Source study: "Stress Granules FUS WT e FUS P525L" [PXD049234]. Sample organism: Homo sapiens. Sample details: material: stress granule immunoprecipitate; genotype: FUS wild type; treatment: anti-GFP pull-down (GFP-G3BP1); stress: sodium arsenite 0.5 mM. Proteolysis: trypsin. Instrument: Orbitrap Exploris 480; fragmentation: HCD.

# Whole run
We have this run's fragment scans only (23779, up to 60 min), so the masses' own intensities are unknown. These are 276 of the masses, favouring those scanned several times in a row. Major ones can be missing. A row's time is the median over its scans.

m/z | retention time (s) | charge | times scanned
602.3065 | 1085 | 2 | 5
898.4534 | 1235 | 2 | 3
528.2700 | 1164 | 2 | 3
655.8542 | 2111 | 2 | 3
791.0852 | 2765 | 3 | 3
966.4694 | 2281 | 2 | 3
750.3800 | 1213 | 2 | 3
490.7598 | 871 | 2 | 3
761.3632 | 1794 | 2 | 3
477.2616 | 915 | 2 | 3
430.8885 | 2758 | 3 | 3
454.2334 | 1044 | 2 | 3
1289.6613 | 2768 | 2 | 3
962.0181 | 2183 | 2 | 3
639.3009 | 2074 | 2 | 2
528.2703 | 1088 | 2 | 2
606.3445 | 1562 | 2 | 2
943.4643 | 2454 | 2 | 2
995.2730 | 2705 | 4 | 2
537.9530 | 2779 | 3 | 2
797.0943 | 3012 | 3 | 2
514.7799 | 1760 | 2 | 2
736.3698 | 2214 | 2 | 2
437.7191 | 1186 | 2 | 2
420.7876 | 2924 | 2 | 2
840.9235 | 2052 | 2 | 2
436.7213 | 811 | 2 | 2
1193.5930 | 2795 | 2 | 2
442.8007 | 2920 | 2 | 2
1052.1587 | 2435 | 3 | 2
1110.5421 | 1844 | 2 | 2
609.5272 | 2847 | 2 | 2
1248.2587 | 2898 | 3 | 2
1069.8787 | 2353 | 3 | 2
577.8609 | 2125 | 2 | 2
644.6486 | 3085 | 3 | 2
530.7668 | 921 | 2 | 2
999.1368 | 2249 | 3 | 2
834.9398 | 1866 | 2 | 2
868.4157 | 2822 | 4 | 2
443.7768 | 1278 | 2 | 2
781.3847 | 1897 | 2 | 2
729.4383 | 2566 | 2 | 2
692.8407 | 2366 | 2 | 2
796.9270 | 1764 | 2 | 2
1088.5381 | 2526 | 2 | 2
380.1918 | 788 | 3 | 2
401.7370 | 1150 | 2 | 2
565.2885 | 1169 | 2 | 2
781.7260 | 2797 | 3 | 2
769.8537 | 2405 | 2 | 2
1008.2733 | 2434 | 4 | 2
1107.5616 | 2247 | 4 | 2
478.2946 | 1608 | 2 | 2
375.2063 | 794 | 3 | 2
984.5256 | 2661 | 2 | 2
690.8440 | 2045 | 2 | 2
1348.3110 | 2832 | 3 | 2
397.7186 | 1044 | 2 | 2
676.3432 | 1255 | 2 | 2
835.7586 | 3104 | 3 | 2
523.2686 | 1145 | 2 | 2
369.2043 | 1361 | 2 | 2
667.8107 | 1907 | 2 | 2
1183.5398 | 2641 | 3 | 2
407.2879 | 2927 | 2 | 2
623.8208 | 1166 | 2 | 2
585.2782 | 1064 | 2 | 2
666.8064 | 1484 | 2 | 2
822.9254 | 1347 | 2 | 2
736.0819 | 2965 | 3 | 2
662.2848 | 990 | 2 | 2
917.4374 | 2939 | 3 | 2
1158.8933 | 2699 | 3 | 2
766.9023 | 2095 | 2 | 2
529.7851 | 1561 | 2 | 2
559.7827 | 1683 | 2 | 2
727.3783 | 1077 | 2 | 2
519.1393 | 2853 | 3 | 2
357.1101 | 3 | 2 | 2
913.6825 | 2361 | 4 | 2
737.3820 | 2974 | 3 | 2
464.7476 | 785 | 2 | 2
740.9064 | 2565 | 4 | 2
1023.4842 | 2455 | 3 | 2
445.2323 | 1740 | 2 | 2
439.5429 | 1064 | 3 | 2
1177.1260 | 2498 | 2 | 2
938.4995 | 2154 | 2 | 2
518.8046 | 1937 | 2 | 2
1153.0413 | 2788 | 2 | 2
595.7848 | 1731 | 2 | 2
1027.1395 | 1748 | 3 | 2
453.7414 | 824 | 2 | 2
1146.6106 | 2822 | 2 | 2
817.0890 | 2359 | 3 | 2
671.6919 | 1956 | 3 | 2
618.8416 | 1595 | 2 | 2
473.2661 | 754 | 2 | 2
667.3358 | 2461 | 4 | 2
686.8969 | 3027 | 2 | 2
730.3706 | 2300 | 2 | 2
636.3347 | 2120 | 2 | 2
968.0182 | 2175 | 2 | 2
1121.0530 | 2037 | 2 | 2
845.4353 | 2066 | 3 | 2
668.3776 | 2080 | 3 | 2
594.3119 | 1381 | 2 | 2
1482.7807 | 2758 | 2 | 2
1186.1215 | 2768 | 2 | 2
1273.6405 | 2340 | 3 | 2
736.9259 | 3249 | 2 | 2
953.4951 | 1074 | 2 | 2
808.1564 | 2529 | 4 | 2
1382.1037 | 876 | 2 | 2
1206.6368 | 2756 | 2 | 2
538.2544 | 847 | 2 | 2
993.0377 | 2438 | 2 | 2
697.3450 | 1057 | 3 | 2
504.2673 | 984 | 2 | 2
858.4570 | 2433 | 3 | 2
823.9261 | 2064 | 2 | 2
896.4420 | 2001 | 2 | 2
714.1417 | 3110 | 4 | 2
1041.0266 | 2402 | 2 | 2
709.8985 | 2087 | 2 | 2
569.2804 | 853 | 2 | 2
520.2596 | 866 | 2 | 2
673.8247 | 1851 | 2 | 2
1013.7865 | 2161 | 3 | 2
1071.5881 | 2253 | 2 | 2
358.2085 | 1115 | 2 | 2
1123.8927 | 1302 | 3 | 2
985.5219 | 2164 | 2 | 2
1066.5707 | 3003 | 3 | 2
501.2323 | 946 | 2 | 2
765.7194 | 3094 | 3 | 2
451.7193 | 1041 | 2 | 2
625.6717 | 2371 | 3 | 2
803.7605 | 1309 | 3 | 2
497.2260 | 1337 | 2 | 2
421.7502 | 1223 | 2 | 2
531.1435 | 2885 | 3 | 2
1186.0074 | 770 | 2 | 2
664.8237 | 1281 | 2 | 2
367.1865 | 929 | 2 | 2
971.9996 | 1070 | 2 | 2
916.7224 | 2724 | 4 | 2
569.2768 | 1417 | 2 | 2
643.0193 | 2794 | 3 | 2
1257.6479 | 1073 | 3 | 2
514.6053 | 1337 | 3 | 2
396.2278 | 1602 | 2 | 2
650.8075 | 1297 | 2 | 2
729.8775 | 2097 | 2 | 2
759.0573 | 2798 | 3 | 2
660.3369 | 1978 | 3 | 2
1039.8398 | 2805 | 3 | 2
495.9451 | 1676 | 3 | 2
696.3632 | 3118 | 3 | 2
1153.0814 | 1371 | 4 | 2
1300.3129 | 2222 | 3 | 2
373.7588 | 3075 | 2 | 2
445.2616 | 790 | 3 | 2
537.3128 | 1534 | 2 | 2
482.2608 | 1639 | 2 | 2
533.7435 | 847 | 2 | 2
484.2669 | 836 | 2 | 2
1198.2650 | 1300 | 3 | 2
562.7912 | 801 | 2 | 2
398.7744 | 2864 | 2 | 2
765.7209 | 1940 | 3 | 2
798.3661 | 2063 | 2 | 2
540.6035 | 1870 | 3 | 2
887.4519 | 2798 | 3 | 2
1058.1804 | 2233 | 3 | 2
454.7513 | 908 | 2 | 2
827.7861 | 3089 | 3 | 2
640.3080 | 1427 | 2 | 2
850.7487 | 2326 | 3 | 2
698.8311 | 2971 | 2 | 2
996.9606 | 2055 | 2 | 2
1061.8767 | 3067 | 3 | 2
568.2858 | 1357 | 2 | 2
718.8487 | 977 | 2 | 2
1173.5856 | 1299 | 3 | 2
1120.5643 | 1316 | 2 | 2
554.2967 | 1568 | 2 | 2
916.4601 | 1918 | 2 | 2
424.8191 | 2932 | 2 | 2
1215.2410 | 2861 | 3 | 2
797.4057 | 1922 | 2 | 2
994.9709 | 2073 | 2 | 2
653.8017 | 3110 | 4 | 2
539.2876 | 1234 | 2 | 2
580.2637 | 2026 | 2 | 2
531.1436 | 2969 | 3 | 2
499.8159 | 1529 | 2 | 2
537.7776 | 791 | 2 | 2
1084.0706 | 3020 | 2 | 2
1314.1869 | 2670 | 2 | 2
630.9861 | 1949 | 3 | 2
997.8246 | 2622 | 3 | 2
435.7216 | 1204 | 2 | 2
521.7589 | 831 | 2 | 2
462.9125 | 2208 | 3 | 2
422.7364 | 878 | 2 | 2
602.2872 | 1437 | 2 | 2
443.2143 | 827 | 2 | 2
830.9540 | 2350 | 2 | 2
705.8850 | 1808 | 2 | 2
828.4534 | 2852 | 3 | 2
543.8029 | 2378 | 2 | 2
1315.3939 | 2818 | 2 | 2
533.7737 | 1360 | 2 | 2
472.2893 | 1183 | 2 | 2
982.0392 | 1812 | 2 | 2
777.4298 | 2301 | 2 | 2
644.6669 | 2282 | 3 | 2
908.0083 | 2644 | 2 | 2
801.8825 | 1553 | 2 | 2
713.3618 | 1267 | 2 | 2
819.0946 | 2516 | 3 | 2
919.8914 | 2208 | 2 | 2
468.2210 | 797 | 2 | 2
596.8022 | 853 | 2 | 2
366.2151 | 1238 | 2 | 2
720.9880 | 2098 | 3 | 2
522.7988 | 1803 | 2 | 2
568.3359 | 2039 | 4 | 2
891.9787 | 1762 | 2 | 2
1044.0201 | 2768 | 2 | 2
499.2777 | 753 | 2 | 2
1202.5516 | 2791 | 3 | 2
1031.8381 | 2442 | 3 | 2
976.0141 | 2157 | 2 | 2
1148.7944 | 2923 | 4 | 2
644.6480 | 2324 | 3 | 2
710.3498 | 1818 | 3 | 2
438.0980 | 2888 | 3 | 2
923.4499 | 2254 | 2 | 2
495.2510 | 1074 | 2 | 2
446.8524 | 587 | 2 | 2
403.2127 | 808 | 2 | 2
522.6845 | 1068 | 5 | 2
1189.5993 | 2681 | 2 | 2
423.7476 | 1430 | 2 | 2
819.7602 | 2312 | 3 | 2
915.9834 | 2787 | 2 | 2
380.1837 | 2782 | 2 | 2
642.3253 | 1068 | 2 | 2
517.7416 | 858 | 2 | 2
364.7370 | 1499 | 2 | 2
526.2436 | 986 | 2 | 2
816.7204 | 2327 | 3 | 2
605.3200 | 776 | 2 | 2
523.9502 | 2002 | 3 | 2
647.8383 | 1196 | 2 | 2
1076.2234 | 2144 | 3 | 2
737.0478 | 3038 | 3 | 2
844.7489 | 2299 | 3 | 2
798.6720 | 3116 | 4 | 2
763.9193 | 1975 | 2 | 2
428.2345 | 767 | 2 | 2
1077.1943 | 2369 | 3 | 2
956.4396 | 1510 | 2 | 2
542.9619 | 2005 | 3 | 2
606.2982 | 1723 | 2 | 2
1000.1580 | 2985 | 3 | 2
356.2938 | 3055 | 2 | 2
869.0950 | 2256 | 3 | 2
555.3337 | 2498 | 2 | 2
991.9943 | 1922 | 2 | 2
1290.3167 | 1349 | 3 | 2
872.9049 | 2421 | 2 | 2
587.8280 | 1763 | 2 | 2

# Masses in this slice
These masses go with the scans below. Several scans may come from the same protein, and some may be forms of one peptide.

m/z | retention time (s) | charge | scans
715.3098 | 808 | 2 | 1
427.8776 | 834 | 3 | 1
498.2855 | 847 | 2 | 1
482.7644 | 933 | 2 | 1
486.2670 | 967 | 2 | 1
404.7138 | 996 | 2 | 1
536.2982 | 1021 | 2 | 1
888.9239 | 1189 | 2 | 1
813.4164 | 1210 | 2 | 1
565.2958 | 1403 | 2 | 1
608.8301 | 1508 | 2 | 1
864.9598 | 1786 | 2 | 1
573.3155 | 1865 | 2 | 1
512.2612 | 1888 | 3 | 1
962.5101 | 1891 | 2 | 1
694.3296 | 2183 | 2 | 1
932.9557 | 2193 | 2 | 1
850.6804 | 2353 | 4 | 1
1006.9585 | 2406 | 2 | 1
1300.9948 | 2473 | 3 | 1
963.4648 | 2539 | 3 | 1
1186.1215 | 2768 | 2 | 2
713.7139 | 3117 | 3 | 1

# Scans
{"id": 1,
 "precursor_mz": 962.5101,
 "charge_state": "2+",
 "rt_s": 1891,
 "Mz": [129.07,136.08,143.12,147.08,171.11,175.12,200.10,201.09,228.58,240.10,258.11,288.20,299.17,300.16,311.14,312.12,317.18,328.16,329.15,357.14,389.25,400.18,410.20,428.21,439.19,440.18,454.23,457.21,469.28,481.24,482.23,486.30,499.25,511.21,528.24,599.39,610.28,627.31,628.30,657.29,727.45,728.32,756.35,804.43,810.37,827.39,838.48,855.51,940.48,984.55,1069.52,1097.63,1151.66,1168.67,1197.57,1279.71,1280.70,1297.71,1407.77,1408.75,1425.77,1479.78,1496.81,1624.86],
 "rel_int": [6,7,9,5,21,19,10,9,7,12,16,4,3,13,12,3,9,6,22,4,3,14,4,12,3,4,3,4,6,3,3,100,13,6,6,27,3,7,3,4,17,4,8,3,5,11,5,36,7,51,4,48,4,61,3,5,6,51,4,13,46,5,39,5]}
Best candidate: VAEQAQEALEQQLPTLR
Assignment confidence: 0.99
Protein: Rootletin (CROCC, Q5TZA2)
Fragment matches: a2 = 143.12, b2 = 171.11, y1 = 175.12, internal QA = 200.10, internal AE = 201.09, internal EQ-H2O = 240.10, internal EQ = 258.11, y2 = 288.20, b3 = 300.16, internal AEQ-H2O = 311.14, internal QAQ = 328.16, internal AEQ = 329.15, y3 = 389.25, internal AEQA = 400.18, b4-H2O = 410.20, b4 = 428.21, internal EQAQ = 457.21, y4-NH3 = 469.28, b5-H2O = 481.24, b5-NH3 = 482.23, y4 = 486.30, b5 = 499.25, y5 = 599.39, b6-NH3 = 610.28, b6 = 627.31, y6 = 727.45, b7 = 756.35, b8-NH3 = 810.37, b8 = 827.39, y7-NH3 = 838.48, y7 = 855.51, b9 = 940.48, y8 = 984.55, b10 = 1069.52, y9 = 1097.63, y10 = 1168.67, b11 = 1197.57, y11-H2O = 1279.71, y11 = 1297.71, y12-H2O = 1407.77, y12-NH3 = 1408.75, y12 = 1425.77, y13-NH3 = 1479.78, y13 = 1496.81, y14 = 1624.86

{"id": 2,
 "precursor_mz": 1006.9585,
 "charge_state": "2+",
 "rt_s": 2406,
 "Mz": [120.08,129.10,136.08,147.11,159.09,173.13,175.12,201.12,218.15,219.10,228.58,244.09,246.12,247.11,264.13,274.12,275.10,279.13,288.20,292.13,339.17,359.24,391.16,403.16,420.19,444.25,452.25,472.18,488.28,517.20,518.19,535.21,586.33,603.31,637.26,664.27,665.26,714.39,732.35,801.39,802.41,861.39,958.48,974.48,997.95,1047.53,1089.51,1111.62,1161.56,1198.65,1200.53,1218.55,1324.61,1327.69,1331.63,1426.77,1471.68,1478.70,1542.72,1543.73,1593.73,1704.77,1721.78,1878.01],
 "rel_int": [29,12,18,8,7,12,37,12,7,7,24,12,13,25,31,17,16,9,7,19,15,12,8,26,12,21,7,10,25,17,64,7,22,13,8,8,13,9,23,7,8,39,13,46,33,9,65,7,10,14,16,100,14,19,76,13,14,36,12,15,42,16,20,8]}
Best candidate: QYQDFLEDLEEDEAIR
Assignment confidence: 0.99
Protein: 60S ribosomal export protein NMD3 (NMD3, Q96D46)
Fragment matches: immonium F = 120.08, immonium Y = 136.08, y1 = 175.12, internal QD = 244.09, a2 = 264.13, b2-H2O = 274.12, b2-NH3 = 275.10, y2 = 288.20, b2 = 292.13, y3 = 359.24, internal QDF = 391.16, b3-NH3 = 403.16, b3 = 420.19, y4 = 488.28, b4-H2O = 517.20, b4-NH3 = 518.19, b4 = 535.21, y5 = 603.31, b5-H2O = 664.27, b5-NH3 = 665.26, y6 = 732.35, y7 = 861.39, y8 = 974.48, precursor-H2O 2+ = 997.95, y9 = 1089.51, y10-H2O = 1200.53, y10 = 1218.55, y11 = 1331.63, y12 = 1478.70, y13 = 1593.73, y14-NH3 = 1704.77, y14 = 1721.78

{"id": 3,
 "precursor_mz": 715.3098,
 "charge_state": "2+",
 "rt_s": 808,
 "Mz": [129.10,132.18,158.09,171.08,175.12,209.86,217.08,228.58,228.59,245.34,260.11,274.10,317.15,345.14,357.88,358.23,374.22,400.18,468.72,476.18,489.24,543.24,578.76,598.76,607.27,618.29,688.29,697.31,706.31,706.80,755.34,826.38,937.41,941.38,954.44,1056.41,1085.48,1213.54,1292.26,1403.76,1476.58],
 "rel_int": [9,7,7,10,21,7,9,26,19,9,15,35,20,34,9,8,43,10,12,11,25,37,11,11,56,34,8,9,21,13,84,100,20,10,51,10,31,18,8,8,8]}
Best candidate: TDGAMQAHEDAQR
Assignment confidence: 0.99
Protein: Rootletin (CROCC, Q5TZA2)
Fragment matches: y1-NH3 = 158.09, y1 = 175.12, b2 = 217.08, internal MQ = 260.11, b3 = 274.10, a4 = 317.15, b4 = 345.14, y3 = 374.22, y8-H2O 2+ = 468.72, b5 = 476.18, y4 = 489.24, y9 2+ = 543.24, y10 2+ = 578.76, y11-NH3 2+ = 598.76, y11 2+ = 607.27, y5 = 618.29, precursor-H2O 2+ = 706.31, precursor-NH3 2+ = 706.80, y6 = 755.34, y7 = 826.38, y8-NH3 = 937.41, b9 = 941.38, y8 = 954.44, b10 = 1056.41, y9 = 1085.48, y11 = 1213.54

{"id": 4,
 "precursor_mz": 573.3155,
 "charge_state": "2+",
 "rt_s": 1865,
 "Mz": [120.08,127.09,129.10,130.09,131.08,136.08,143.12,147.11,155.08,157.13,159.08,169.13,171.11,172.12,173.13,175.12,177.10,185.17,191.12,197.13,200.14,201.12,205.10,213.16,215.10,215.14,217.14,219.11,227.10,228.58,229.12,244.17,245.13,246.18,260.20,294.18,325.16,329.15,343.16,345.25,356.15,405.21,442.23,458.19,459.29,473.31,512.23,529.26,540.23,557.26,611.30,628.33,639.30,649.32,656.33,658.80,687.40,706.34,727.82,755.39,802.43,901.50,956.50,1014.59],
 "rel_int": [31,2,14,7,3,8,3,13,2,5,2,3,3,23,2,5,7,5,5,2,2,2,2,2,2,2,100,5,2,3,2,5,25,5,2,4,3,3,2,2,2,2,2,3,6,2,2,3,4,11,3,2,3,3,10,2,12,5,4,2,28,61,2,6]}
Best candidate: MIVDLDNVVK
Assignment confidence: 0.99
Protein: MICOS complex subunit MIC60 (IMMT, Q16891)
Fragment matches: y1-H2O = 129.10, y1-NH3 = 130.09, y1 = 147.11, internal IV-CO = 185.17, internal DL-CO = 201.12, internal IV = 213.16, internal VD = 215.10, a2 = 217.14, internal DL = 229.12, b2 = 245.13, y2 = 246.18, internal DNV = 329.15, internal LDN = 343.16, y3 = 345.25, internal LDNV = 442.23, internal DLDN = 458.19, y4 = 459.29, y6 = 687.40, y7 = 802.43, y8 = 901.50, y9 = 1014.59

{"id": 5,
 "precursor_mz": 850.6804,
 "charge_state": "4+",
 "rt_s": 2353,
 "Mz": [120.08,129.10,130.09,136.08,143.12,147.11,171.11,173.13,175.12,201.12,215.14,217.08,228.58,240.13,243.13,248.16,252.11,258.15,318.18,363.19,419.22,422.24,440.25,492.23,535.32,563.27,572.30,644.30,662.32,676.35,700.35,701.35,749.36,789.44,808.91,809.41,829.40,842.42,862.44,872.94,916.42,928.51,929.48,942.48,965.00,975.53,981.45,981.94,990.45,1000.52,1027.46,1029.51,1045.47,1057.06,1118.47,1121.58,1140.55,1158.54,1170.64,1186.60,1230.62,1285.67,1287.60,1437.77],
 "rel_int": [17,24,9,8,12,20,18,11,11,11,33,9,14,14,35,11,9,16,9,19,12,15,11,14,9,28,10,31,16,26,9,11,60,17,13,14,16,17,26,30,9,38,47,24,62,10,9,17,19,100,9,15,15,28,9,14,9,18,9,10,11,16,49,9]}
Best candidate: LEAEKEELSEEIAALQQERDEGLLLAESEK
Assignment confidence: 0.99
Protein: Rootletin (CROCC, Q5TZA2)
Fragment matches: y1-H2O = 129.10, y1-NH3 = 130.09, internal GL-CO = 143.12, y1 = 147.11, internal GL = 171.11, internal LS-CO = 173.13, internal LS = 201.12, a2 = 215.14, internal SE = 217.08, b2 = 243.13, y2-H2O = 258.15, y3 = 363.19, y4 = 492.23, y5 = 563.27, b11 2+ = 644.30, y6 = 676.35, b6 = 700.35, y7 = 789.44, y14 2+ = 808.91, y14 2+ M+1 = 809.41, b7 = 829.40, y15 2+ = 872.94, y16 2+ = 929.48, b8 = 942.48, y17 2+ = 965.00, y18 2+ = 1000.52, b9 = 1029.51, y19 2+ = 1057.06, y20 2+ = 1121.58, b10 = 1158.54, b11 = 1287.60

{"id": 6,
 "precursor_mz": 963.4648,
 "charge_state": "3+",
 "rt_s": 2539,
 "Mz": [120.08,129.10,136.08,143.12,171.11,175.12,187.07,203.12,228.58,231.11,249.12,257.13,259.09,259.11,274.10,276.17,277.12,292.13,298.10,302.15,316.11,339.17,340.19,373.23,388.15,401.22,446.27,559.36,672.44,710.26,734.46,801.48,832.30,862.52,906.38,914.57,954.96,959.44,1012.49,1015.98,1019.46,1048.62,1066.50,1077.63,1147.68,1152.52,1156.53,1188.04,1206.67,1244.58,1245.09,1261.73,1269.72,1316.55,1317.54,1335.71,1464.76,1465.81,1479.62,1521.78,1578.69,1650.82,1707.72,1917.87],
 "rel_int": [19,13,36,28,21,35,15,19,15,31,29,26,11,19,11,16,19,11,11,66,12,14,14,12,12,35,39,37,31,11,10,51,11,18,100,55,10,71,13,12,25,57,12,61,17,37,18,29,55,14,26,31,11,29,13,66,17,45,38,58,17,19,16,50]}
Best candidate: GIMVLAGDTLPIEVYC[Carbamidomethyl]HLPVMC[Carbamidomethyl]EDR
Assignment confidence: 0.99
Protein: H/ACA ribonucleoprotein complex subunit 2 (NHP2, Q9NX24)
Fragment matches: immonium Y = 136.08, a2 = 143.12, b2 = 171.11, y1 = 175.12, internal GDT = 274.10, b3 = 302.15, internal PIE = 340.19, a4 = 373.23, b4 = 401.22, y5 = 710.26, y7 = 906.38, y15 2+ = 959.44, y16 2+ = 1015.98, y8 = 1019.46, y17 2+ = 1066.50, y19 2+ = 1152.52, y9 = 1156.53, y20 2+ = 1188.04, y21 2+ = 1244.58, y21 2+ M+1 = 1245.09, y10 = 1316.55, y11 = 1479.62, y12 = 1578.69, y13 = 1707.72, y15 = 1917.87

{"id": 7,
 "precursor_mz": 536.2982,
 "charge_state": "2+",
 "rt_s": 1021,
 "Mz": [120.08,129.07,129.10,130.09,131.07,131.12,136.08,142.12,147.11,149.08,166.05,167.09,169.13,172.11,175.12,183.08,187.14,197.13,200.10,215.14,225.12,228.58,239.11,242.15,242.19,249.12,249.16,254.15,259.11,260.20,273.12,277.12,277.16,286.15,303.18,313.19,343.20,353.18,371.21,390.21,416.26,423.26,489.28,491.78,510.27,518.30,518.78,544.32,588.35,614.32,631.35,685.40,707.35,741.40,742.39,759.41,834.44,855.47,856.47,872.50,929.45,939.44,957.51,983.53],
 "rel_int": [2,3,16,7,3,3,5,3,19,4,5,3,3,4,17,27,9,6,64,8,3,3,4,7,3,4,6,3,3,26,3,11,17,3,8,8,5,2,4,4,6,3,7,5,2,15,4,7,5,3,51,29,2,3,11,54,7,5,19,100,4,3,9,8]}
Best candidate: AQLQSQLQR
Assignment confidence: 0.99
Protein: Rootletin (CROCC, Q5TZA2)
Fragment matches: a2 = 172.11, y1 = 175.12, b2-NH3 = 183.08, b2 = 200.10, internal QL = 242.15, y2-NH3 = 286.15, y2 = 303.18, b3 = 313.19, y6-H2O 2+ = 371.21, y3 = 416.26, y8-H2O 2+ = 491.78, b5-H2O = 510.27, y4 = 544.32, y5-NH3 = 614.32, y5 = 631.35, y6-H2O = 741.40, y6-NH3 = 742.39, y6 = 759.41, y7-NH3 = 855.47, y7 = 872.50, y8-NH3 = 983.53
Likely also present: ITGNPVVTNR, charge 2, m/z 535.80; its peaks: b2 = 215.14, y3 = 390.21, y4 = 489.28, y5 = 588.35, y6 = 685.40, y8 = 856.47, y9 = 957.51

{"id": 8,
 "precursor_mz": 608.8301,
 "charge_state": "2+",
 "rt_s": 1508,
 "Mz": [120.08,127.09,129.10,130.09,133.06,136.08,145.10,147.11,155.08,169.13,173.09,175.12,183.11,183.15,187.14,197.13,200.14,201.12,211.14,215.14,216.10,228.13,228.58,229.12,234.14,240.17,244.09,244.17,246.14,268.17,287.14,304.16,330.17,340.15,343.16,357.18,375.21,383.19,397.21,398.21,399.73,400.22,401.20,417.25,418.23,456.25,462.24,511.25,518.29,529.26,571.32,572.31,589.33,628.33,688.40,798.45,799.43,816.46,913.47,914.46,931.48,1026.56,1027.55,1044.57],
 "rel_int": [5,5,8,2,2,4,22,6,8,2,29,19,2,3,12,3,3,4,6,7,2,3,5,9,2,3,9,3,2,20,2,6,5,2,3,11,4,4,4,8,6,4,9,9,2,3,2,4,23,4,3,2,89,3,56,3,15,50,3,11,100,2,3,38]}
Best candidate: ATLDQVATLER
Assignment confidence: 0.99
Protein: Rootletin (CROCC, Q5TZA2)
Fragment matches: a2 = 145.10, b2-H2O = 155.08, b2 = 173.09, y1 = 175.12, internal TL-CO = 187.14, internal TL-H2O = 197.13, internal QV-CO = 200.14, internal LD-CO = 201.12, internal TL = 215.14, internal DQ-CO = 216.10, internal QV = 228.13, internal LD = 229.12, internal DQ = 244.09, b3-H2O = 268.17, y2-NH3 = 287.14, y2 = 304.16, internal TLD = 330.17, internal DQV = 343.16, internal LDQ = 357.18, b4-H2O = 383.19, y7-H2O 2+ = 399.73, y3-NH3 = 400.22, b4 = 401.20, y3 = 417.25, internal LDQV = 456.25, b5-H2O = 511.25, y4 = 518.29, b5 = 529.26, y5-H2O = 571.32, y5-NH3 = 572.31, y5 = 589.33, b6 = 628.33, y6 = 688.40, y7-H2O = 798.45, y7-NH3 = 799.43, y7 = 816.46, y8-H2O = 913.47, y8-NH3 = 914.46, y8 = 931.48, y9-H2O = 1026.56, y9-NH3 = 1027.55, y9 = 1044.57

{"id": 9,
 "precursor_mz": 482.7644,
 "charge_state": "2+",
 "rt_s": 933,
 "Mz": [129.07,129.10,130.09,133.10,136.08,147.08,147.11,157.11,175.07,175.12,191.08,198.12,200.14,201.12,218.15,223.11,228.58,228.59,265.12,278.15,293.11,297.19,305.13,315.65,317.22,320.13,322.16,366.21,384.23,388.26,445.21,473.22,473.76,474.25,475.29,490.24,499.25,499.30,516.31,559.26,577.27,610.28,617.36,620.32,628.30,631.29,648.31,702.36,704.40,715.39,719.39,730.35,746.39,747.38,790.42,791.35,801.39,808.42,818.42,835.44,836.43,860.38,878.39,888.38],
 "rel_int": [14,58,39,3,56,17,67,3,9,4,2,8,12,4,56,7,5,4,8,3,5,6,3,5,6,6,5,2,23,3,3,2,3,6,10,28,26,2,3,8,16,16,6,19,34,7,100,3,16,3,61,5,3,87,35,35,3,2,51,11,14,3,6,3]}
Best candidate: RAFDSAVAK
Assignment confidence: 0.99
Protein: MICOS complex subunit MIC60 (IMMT, Q16891)
Fragment matches: y1-H2O = 129.10, y1-NH3 = 130.09, y1 = 147.11, y2-H2O = 200.14, y2-NH3 = 201.12, y2 = 218.15, b6-H2O 2+ = 315.65, y3 = 317.22, y4 = 388.26, b4-NH3 = 473.22, precursor-H2O 2+ = 473.76, precursor-NH3 2+ = 474.25, y5 = 475.29, b4 = 490.24, b5-H2O = 559.26, b5 = 577.27, a6 = 620.32, b6-NH3 = 631.29, b6 = 648.31, a7 = 719.39, b7-NH3 = 730.35, b7 = 747.38, a8 = 790.42, b8-NH3 = 801.39, y8 = 808.42, b8 = 818.42

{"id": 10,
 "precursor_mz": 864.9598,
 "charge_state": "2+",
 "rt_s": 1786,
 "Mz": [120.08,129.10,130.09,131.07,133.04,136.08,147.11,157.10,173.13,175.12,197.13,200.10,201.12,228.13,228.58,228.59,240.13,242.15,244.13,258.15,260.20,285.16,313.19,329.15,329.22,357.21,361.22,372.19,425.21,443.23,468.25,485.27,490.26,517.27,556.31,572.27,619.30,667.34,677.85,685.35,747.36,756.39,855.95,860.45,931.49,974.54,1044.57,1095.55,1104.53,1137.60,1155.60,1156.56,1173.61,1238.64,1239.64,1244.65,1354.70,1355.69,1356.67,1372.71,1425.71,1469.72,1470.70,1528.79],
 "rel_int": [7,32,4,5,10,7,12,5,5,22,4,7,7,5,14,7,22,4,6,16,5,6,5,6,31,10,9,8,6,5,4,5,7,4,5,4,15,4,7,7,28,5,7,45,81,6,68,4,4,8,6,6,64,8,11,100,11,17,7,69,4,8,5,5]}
Best candidate: LSGVQAELALQEESVR
Assignment confidence: 0.99
Protein: Rootletin (CROCC, Q5TZA2)
Fragment matches: internal GV-CO = 129.10, internal GV = 157.10, a2 = 173.13, y1 = 175.12, internal QA = 200.10, b2 = 201.12, internal VQ = 228.13, b3-H2O = 240.13, internal LQ = 242.15, internal SGV = 244.13, b3 = 258.15, internal GVQ = 285.16, internal ALQ = 313.19, internal QAE = 329.15, a4 = 329.22, b4 = 357.21, y3 = 361.22, internal SGVQ = 372.19, b5-NH3 = 468.25, b5 = 485.27, y4 = 490.26, b6 = 556.31, y5 = 619.30, b7-H2O = 667.34, y12-H2O 2+ = 677.85, b7 = 685.35, y6 = 747.36, y14-NH3 2+ = 756.39, precursor-H2O 2+ = 855.95, y7 = 860.45, y8 = 931.49, y9 = 1044.57, y10-H2O = 1155.60, y10 = 1173.61, y11 = 1244.65, y12-H2O = 1354.70, y12-H2O M+1 = 1355.69, y12 = 1372.71, y14 = 1528.79

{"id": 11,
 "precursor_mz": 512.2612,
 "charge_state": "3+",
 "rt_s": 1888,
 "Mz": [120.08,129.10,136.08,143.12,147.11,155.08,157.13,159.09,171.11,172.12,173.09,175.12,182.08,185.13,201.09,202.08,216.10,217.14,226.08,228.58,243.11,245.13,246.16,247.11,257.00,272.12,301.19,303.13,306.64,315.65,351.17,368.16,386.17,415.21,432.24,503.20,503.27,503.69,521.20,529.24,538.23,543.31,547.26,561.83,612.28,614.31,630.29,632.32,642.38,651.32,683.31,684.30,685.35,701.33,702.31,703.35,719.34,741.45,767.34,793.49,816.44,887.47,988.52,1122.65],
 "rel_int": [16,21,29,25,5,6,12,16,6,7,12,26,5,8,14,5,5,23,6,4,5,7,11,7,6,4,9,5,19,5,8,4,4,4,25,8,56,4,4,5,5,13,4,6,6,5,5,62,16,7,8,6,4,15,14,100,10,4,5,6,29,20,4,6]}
Best candidate: MLSNTTAIAEAWAR
Assignment confidence: 0.99
Protein: Tubulin alpha-1A chain (TUBA1A, Q71U36) (or a close relative)
Fragment matches: internal TA-H2O = 155.08, internal AI-CO = 157.13, immonium W = 159.09, internal TA = 173.09, y1 = 175.12, internal AI = 185.13, internal AE = 201.09, internal SN = 202.08, internal NT = 216.10, a2 = 217.14, b2 = 245.13, y2 = 246.16, internal AEA = 272.12, internal SNT = 303.13, y3-NH3 = 415.21, y3 = 432.24, y4 = 503.27, b5-H2O = 529.24, b5 = 547.26, y5-H2O = 614.31, b6-H2O = 630.29, y5 = 632.32, b7-H2O = 701.33, b7-NH3 = 702.31, y6 = 703.35, b7 = 719.34, y7 = 816.44, y8 = 887.47, y9 = 988.52

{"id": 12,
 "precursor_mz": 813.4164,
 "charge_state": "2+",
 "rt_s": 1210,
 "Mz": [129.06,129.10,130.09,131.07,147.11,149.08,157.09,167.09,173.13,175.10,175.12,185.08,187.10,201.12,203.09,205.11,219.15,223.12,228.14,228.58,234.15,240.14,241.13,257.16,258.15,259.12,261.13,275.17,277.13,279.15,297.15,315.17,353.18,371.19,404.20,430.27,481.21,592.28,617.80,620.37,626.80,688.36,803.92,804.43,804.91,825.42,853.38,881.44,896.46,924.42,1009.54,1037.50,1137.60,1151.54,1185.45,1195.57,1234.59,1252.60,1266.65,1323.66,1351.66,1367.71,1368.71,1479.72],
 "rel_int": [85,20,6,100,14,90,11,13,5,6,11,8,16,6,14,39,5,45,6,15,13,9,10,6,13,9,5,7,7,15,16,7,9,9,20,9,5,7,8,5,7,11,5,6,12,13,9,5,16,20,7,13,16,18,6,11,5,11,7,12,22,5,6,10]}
Best candidate: [Gln->pyro-Glu]-QRQEGEAAALNTVQK
Assignment confidence: 0.99
Protein: Rootletin (CROCC, Q5TZA2)
Fragment matches: y1-H2O = 129.10, y1-NH3 = 130.09, y1 = 147.11, y2-H2O = 257.16, y2-NH3 = 258.15, y2 = 275.17, b12-H2O 2+ = 617.80, b12 2+ = 626.80, precursor-NH3 2+ = 804.91, b8 = 853.38, b9 = 924.42, b10 = 1037.50, b11 = 1151.54, b12-H2O = 1234.59, b12 = 1252.60, a13 = 1323.66, b13 = 1351.66, b14 = 1479.72

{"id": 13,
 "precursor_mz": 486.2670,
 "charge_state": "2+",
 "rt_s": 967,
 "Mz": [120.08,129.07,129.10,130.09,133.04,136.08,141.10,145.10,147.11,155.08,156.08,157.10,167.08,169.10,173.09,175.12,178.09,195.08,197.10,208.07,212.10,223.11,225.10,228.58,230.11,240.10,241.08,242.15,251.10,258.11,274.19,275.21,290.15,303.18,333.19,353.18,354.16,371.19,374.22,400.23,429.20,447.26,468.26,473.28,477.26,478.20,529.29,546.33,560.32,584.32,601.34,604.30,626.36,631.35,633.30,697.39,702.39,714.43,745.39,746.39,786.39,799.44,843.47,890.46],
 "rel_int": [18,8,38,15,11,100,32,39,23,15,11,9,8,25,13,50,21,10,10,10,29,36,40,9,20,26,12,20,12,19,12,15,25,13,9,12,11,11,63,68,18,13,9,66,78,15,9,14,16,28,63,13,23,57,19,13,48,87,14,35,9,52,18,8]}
Best candidate: QELQVAQR
Assignment confidence: 0.99
Protein: Rootletin (CROCC, Q5TZA2)
Fragment matches: y1 = 175.12, a2 = 230.11, b2-H2O = 240.10, b2-NH3 = 241.08, b2 = 258.11, y2 = 303.18, b3-H2O = 353.18, b3-NH3 = 354.16, b3 = 371.19, y3 = 374.22, y4 = 473.28, precursor-H2O 2+ = 477.26, y5-NH3 = 584.32, y5 = 601.34, y6 = 714.43, y7 = 843.47

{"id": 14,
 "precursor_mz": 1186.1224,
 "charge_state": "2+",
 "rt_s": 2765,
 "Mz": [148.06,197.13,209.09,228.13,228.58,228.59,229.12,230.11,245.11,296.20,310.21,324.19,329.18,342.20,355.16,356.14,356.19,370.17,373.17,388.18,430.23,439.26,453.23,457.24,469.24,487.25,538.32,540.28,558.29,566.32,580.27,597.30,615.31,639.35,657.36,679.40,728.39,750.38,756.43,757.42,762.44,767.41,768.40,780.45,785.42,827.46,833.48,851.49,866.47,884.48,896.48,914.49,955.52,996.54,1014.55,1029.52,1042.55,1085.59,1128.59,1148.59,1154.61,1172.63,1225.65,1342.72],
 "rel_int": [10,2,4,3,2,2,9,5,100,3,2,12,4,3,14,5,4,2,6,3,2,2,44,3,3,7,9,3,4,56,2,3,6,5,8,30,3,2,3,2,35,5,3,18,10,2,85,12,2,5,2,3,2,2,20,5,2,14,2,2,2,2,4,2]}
Best candidate: [Gln->pyro-Glu]-QIVEILTAYASAVGIGTTQVQPE
Assignment confidence: 0.99
Protein: MICOS complex subunit MIC60 (IMMT, Q16891)
Fragment matches: y1 = 148.06, a2 = 197.13, internal QV = 228.13, internal VE = 229.12, internal TQ = 230.11, y2 = 245.11, a3 = 296.20, b3 = 324.19, internal TQV = 329.18, internal IVE = 342.20, y3-H2O = 355.16, y3-NH3 = 356.14, internal QVQ = 356.19, y3 = 373.17, internal GTTQ = 388.18, internal TTQV = 430.23, b4 = 453.23, internal TQVQ = 457.24, a5 = 538.32, b5 = 566.32, b6 = 679.40, b7-H2O = 762.44, b7 = 780.45, b8-H2O = 833.48, b8 = 851.49, b9-H2O = 996.54, b9 = 1014.55, y10 = 1029.52, b10 = 1085.59, y11 = 1128.59, b11-H2O = 1154.61, b11 = 1172.63, b12-H2O = 1225.65, b13 = 1342.72

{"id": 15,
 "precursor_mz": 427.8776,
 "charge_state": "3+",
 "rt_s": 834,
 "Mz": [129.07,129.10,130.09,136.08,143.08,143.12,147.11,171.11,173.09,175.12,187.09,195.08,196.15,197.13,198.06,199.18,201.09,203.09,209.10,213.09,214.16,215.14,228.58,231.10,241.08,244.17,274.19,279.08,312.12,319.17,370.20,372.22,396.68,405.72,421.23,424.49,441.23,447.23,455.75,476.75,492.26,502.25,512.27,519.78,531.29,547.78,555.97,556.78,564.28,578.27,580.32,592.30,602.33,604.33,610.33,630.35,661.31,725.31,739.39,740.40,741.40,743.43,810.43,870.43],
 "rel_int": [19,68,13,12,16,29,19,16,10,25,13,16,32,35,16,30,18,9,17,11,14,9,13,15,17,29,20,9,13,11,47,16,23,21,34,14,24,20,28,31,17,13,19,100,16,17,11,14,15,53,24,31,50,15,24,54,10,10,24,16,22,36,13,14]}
Best candidate: EEAAAAHAQEVR
Assignment confidence: 0.99
Protein: Rootletin (CROCC, Q5TZA2)
Fragment matches: y1 = 175.12, a2 = 231.10, b2-H2O = 241.08, y2 = 274.19, b3-H2O = 312.12, y6 2+ = 370.20, y7 2+ = 405.72, y8 2+ = 441.23, y9 2+ = 476.75, y10 2+ = 512.27, y4 = 531.29, y5 = 602.33, y6 = 739.39, y7 = 810.43
Likely also present: MM[Oxidation]MQSGR, charge 2, m/z 428.68; its peaks: b2 = 279.08, y3 = 319.17, y4 = 447.23, y5 = 578.27, y6 = 725.31

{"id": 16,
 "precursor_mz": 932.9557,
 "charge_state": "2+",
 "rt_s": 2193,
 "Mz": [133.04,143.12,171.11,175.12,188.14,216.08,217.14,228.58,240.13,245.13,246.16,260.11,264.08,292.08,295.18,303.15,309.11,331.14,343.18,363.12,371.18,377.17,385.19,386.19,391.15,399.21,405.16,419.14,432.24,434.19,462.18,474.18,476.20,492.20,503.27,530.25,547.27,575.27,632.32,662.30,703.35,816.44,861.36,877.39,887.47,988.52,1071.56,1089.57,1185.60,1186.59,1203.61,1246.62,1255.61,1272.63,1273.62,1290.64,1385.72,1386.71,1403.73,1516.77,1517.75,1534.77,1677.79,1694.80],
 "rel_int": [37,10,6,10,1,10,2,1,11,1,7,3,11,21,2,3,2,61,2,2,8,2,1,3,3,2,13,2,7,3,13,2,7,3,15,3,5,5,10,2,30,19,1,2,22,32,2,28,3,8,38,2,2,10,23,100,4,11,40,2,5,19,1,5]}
Against scan 11, this peptide measures about 330.14 Da heavier. Shared peaks include that scan's y2, y3, y4, y5, y6, y7, y8 and y9. Shifted by that mass: scan 11's b2 to 575.27 (b5 here), b5 to 877.39 (b8 here).
Best candidate: AVC[Carbamidomethyl]MLSNTTAIAEAWAR
Assignment confidence: 0.99
Protein: Tubulin alpha-1A chain (TUBA1A, Q71U36) (or a close relative)
Fragment matches: immonium C(cam) = 133.04, a2 = 143.12, b2 = 171.11, y1 = 175.12, internal ML-CO = 217.14, internal ML = 245.13, y2 = 246.16, internal VC[Carbamidomethyl] = 260.11, internal C[Carbamidomethyl]M-CO = 264.08, internal C[Carbamidomethyl]M = 292.08, a3 = 303.15, b3 = 331.14, internal VC[Carbamidomethyl]M = 391.15, internal C[Carbamidomethyl]ML = 405.16, y3 = 432.24, a4 = 434.19, b4 = 462.18, internal C[Carbamidomethyl]MLS = 492.20, y4 = 503.27, a5 = 547.27, b5 = 575.27, y5 = 632.32, b6 = 662.30, y6 = 703.35, y7 = 816.44, b8 = 877.39, y8 = 887.47, y9 = 988.52, y10-H2O = 1071.56, y10 = 1089.57, y11-H2O = 1185.60, y11-NH3 = 1186.59, y11 = 1203.61, y12-H2O = 1272.63, y12-NH3 = 1273.62, y12 = 1290.64, y13-H2O = 1385.72, y13-NH3 = 1386.71, y13 = 1403.73, y14-H2O = 1516.77, y14-NH3 = 1517.75, y14 = 1534.77, y15-NH3 = 1677.79, y15 = 1694.80

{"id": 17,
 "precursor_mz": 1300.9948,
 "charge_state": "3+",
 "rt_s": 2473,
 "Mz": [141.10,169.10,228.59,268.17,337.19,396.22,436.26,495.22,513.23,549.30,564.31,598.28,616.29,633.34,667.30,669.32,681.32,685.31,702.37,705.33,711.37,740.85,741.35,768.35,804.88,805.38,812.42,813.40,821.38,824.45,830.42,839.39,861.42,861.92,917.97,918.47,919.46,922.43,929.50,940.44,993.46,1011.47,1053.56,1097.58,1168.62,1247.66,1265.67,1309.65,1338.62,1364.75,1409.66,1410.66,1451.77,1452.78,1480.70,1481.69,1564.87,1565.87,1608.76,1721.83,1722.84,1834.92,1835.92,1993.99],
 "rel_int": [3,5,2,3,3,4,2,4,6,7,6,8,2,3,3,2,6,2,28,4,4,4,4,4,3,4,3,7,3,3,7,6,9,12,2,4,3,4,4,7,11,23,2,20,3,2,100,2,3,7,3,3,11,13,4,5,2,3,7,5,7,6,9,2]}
Best candidate: [Gln->pyro-Glu]-QKGDTPASATAPTEAAQIISAAGDTLSVPAPAVQPEESLK
Assignment confidence: 0.99
Protein: MICOS complex subunit MIC60 (IMMT, Q16891)
Fragment matches: internal PA-CO = 141.10, internal PA = 169.10, internal VPA = 268.17, internal PAPA = 337.19, internal PAVQ = 396.22, internal PAPAV = 436.26, b5-H2O = 495.22, b5 = 513.23, y10 2+ = 549.30, internal PAPAVQ = 564.31, internal PTEAAQ = 598.28, y12 2+ = 633.34, b7 = 681.32, y6 = 702.37, b15 2+ = 705.33, b16 2+ = 740.85, b16 2+ M+1 = 741.35, b8 = 768.35, b17 2+ = 804.88, b17 2+ M+1 = 805.38, y7-H2O = 812.42, y7-NH3 = 813.40, b9-H2O = 821.38, y16-H2O 2+ = 824.45, y7 = 830.42, b9 = 839.39, b18 2+ = 861.42, b18 2+ M+1 = 861.92, b19 2+ = 917.97, b19 2+ M+1 = 918.47, b10-H2O = 922.43, y8 = 929.50, b10 = 940.44, b11-H2O = 993.46, b11 = 1011.47, y10 = 1097.58, y11 = 1168.62, y12-H2O = 1247.66, y12 = 1265.67, b28-H2O 2+ = 1309.65, b14 = 1338.62, y13 = 1364.75, b15 = 1409.66, b15 M+1 = 1410.66, y14 = 1451.77, y14 M+1 = 1452.78, b16 = 1480.70, b16 M+1 = 1481.69, y15 = 1564.87, y15 M+1 = 1565.87, b17 = 1608.76, b18 = 1721.83, b18 M+1 = 1722.84, b19 = 1834.92, b19 M+1 = 1835.92

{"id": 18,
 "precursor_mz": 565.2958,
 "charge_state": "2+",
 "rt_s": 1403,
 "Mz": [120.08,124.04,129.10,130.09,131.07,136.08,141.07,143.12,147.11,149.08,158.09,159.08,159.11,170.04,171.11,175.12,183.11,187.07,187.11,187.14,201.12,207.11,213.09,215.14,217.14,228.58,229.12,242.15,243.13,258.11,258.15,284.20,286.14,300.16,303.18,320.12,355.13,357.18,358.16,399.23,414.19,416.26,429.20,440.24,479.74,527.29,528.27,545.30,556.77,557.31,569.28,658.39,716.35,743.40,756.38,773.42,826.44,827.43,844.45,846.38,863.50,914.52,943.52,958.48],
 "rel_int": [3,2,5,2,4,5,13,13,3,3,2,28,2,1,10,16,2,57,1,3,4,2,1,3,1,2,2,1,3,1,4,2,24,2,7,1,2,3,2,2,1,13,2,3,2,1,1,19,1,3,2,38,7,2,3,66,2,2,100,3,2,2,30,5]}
Best candidate: GEVADLELQR
Assignment confidence: 0.99
Protein: Rootletin (CROCC, Q5TZA2)
Fragment matches: internal VA-CO = 143.12, y1-NH3 = 158.09, a2 = 159.08, internal VA = 171.11, y1 = 175.12, b2 = 187.07, internal EV-CO = 201.12, internal LE-CO = 215.14, internal EV = 229.12, internal LQ = 242.15, internal LE = 243.13, a3 = 258.15, b3 = 286.14, internal EVA = 300.16, y2 = 303.18, b4 = 357.18, internal DLE = 358.16, y3-NH3 = 399.23, y3 = 416.26, internal ADLE = 429.20, y4-H2O = 527.29, y4-NH3 = 528.27, y4 = 545.30, y5 = 658.39, y6-NH3 = 756.38, y6 = 773.42, y7-H2O = 826.44, y7 = 844.45, y8 = 943.52

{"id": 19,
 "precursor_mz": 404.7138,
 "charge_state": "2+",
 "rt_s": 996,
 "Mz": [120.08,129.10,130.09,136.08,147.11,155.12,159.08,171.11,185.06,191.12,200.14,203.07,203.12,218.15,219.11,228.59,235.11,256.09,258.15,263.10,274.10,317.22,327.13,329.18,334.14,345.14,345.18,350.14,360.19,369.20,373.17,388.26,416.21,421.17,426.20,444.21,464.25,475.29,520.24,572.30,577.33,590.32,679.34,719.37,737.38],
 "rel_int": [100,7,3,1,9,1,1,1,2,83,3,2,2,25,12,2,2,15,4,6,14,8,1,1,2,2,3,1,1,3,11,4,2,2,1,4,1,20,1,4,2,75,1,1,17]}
Relative to scan 9, the neutral mass is about 156.10 Da lighter. Shared peaks include scan 9's y1, y2, y3, y4 and y5. Moved by the same mass: that scan's b4 to 334.14 (b3 here), b5 to 421.17 (b4 here).
Best candidate: AFDSAVAK
Assignment confidence: 0.99
Protein: MICOS complex subunit MIC60 (IMMT, Q16891)
Fragment matches: immonium F = 120.08, y1-H2O = 129.10, y1-NH3 = 130.09, y1 = 147.11, internal SA = 159.08, internal AV = 171.11, internal DS-H2O = 185.06, a2 = 191.12, y2-H2O = 200.14, internal DS = 203.07, y2 = 218.15, b2 = 219.11, internal FD-CO = 235.11, internal DSA-H2O = 256.09, internal SAV = 258.15, internal FD = 263.10, internal DSA = 274.10, y3 = 317.22, internal SAVA = 329.18, b3 = 334.14, internal FDS = 350.14, y7-H2O 2+ = 360.19, y7 2+ = 369.20, internal DSAV = 373.17, y4 = 388.26, b4 = 421.17, y5 = 475.29, y6-H2O = 572.30, y6 = 590.32, y7-H2O = 719.37, y7 = 737.38

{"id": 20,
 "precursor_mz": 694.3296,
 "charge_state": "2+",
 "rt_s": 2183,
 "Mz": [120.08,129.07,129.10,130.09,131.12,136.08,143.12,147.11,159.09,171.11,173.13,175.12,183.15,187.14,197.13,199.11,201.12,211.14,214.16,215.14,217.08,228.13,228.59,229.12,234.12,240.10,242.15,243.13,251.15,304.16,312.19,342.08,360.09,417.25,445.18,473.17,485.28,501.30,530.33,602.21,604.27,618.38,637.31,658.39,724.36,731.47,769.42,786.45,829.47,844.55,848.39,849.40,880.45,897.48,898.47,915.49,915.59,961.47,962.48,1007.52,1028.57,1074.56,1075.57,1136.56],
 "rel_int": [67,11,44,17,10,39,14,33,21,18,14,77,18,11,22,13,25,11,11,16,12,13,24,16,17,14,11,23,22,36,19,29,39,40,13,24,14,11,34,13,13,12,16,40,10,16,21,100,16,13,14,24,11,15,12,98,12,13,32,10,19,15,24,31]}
Best candidate: C[Pyro-carbamidomethyl]SELEQQLLER
Assignment confidence: 0.70
Protein: Rootletin (CROCC, Q5TZA2), if the peptide is right
Fragment matches: y1 = 175.12, y2 = 304.16, b3-H2O = 342.08, b3 = 360.09, y3 = 417.25, a4 = 445.18, b4 = 473.17, y4 = 530.33, b5 = 602.21, y5 = 658.39, y6-NH3 = 769.42, y6 = 786.45, y7-H2O = 897.48, y7-NH3 = 898.47, y7 = 915.49, y8 = 1028.57

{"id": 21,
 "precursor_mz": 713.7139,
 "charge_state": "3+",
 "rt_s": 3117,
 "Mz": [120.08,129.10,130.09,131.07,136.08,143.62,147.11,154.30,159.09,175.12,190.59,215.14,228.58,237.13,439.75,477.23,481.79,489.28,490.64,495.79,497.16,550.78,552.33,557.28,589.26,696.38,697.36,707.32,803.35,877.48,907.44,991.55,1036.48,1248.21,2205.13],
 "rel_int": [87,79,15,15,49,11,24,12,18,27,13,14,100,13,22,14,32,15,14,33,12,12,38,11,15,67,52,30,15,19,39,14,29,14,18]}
Best candidate: KIQHLEQLLESITESENK
Assignment confidence: 0.90
Protein: Nesprin-2 (SYNE2, Q8WXH0)
Fragment matches: y1-H2O = 129.10, y1-NH3 = 130.09, y1 = 147.11, y4 = 477.23, b8 2+ = 495.79, b9 2+ = 552.33, y6 = 707.32, b7 = 877.48, y8 = 907.44, y9 = 1036.48

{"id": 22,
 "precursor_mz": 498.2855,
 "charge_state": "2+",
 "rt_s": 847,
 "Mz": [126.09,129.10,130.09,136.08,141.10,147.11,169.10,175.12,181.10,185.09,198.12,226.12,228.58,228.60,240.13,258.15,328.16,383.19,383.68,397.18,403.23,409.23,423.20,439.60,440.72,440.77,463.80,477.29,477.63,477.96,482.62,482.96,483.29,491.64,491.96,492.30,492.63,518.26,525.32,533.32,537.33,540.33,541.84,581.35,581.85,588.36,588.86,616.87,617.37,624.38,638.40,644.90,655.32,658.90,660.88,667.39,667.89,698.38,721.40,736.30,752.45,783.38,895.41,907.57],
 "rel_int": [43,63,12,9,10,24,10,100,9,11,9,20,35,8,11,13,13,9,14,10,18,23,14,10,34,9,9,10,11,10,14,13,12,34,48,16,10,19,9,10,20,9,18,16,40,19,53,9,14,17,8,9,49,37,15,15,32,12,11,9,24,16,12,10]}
Best candidate: DKNLHLQK
Assignment confidence: 0.90
Protein: Rootletin (CROCC, Q5TZA2)
Fragment matches: y1-H2O = 129.10, y1-NH3 = 130.09, y1 = 147.11, b2-H2O = 226.12, y2-NH3 = 258.15, y7 2+ = 440.77, y4 = 525.32, y5 = 638.40, b6 = 721.40, y6 = 752.45

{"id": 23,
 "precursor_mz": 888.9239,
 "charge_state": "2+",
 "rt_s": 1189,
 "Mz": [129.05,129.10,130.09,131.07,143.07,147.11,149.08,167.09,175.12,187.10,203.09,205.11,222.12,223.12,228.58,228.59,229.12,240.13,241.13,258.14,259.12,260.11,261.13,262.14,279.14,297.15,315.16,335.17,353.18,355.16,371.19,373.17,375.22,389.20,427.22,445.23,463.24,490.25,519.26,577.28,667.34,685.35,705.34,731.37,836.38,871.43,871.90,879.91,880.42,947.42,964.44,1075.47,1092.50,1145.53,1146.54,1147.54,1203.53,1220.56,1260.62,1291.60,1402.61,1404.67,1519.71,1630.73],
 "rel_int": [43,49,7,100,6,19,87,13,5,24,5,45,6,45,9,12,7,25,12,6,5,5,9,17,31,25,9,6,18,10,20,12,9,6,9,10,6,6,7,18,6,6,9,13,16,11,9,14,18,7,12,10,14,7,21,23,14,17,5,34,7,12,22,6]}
Best candidate: EKDLAQQQMQSDLDK
Assignment confidence: 0.99
Protein: Rootletin (CROCC, Q5TZA2)
Fragment matches: y1-H2O = 129.10, y1-NH3 = 130.09, y1 = 147.11, b2-H2O = 240.13, b2 = 258.14, y2 = 262.14, b3-H2O = 355.16, b3 = 373.17, y3 = 375.22, y4 = 490.25, y5 = 577.28, b6-H2O = 667.34, b6 = 685.35, y6 = 705.34, y7 = 836.38, precursor-H2O 2+ = 879.91, precursor-NH3 2+ = 880.42, y8-NH3 = 947.42, y8 = 964.44, y9-NH3 = 1075.47, y9 = 1092.50, y10-NH3 = 1203.53, y10 = 1220.56, y11 = 1291.60, b12 = 1402.61, y12 = 1404.67, y13 = 1519.71, b14 = 1630.73

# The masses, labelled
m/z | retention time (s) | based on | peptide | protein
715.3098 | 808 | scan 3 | TDGAMQAHEDAQR | CROCC
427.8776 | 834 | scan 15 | EEAAAAHAQEVR | CROCC
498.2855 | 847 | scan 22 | DKNLHLQK | CROCC
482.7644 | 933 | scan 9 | RAFDSAVAK | IMMT
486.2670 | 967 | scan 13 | QELQVAQR | CROCC
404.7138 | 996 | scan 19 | AFDSAVAK | IMMT
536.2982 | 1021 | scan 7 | AQLQSQLQR | CROCC
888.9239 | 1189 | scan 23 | EKDLAQQQMQSDLDK | CROCC
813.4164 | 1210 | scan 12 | [Gln->pyro-Glu]-QRQEGEAAALNTVQK | CROCC
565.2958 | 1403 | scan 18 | GEVADLELQR | CROCC
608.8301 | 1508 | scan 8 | ATLDQVATLER | CROCC
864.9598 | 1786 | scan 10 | LSGVQAELALQEESVR | CROCC
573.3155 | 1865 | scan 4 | MIVDLDNVVK | IMMT
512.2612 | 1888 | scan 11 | MLSNTTAIAEAWAR | TUBA1A (or a close relative)
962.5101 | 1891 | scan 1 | VAEQAQEALEQQLPTLR | CROCC
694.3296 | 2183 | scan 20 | C[Pyro-carbamidomethyl]SELEQQLLER (uncertain) | CROCC, if the peptide is right
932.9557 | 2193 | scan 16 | AVC[Carbamidomethyl]MLSNTTAIAEAWAR | TUBA1A (or a close relative)
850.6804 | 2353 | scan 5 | LEAEKEELSEEIAALQQERDEGLLLAESEK | CROCC
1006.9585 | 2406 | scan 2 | QYQDFLEDLEEDEAIR | NMD3
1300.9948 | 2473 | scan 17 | [Gln->pyro-Glu]-QKGDTPASATAPTEAAQIISAAGDTLSVPAPAVQPEESLK | IMMT
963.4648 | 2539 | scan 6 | GIMVLAGDTLPIEVYC[Carbamidomethyl]HLPVMC[Carbamidomethyl]EDR | NHP2
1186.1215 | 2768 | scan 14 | [Gln->pyro-Glu]-QIVEILTAYASAVGIGTTQVQPE | IMMT
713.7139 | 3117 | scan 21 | KIQHLEQLLESITESENK | SYNE2

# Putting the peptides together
- Scans 1, 3, 5, 7, 8, 10, 12, 13, 15, 18, 22 and 23: 12 peptides of Rootletin (CROCC, Q5TZA2). These scans cover residues 378-392, 577-589, 810-826, 1014-1022, 1031-1060, 1125-1136, 1343-1350, 1574-1589, 1597-1607, 1747-1754, 1796-1805 and 1821-1835 of its 2017 residues. Scan 20 may belong here too.
- Scans 4, 9, 14, 17 and 19: 5 peptides of MICOS complex subunit MIC60 (IMMT, Q16891). These scans cover residues 131-170, 334-343, 443-451 and 736-758 of its 758 residues.
- Scans 11 and 16: 2 peptides of Tubulin alpha-1A chain (TUBA1A, Q71U36). These scans cover residues 374-390 of its 451 residues. Each could also come from a close relative.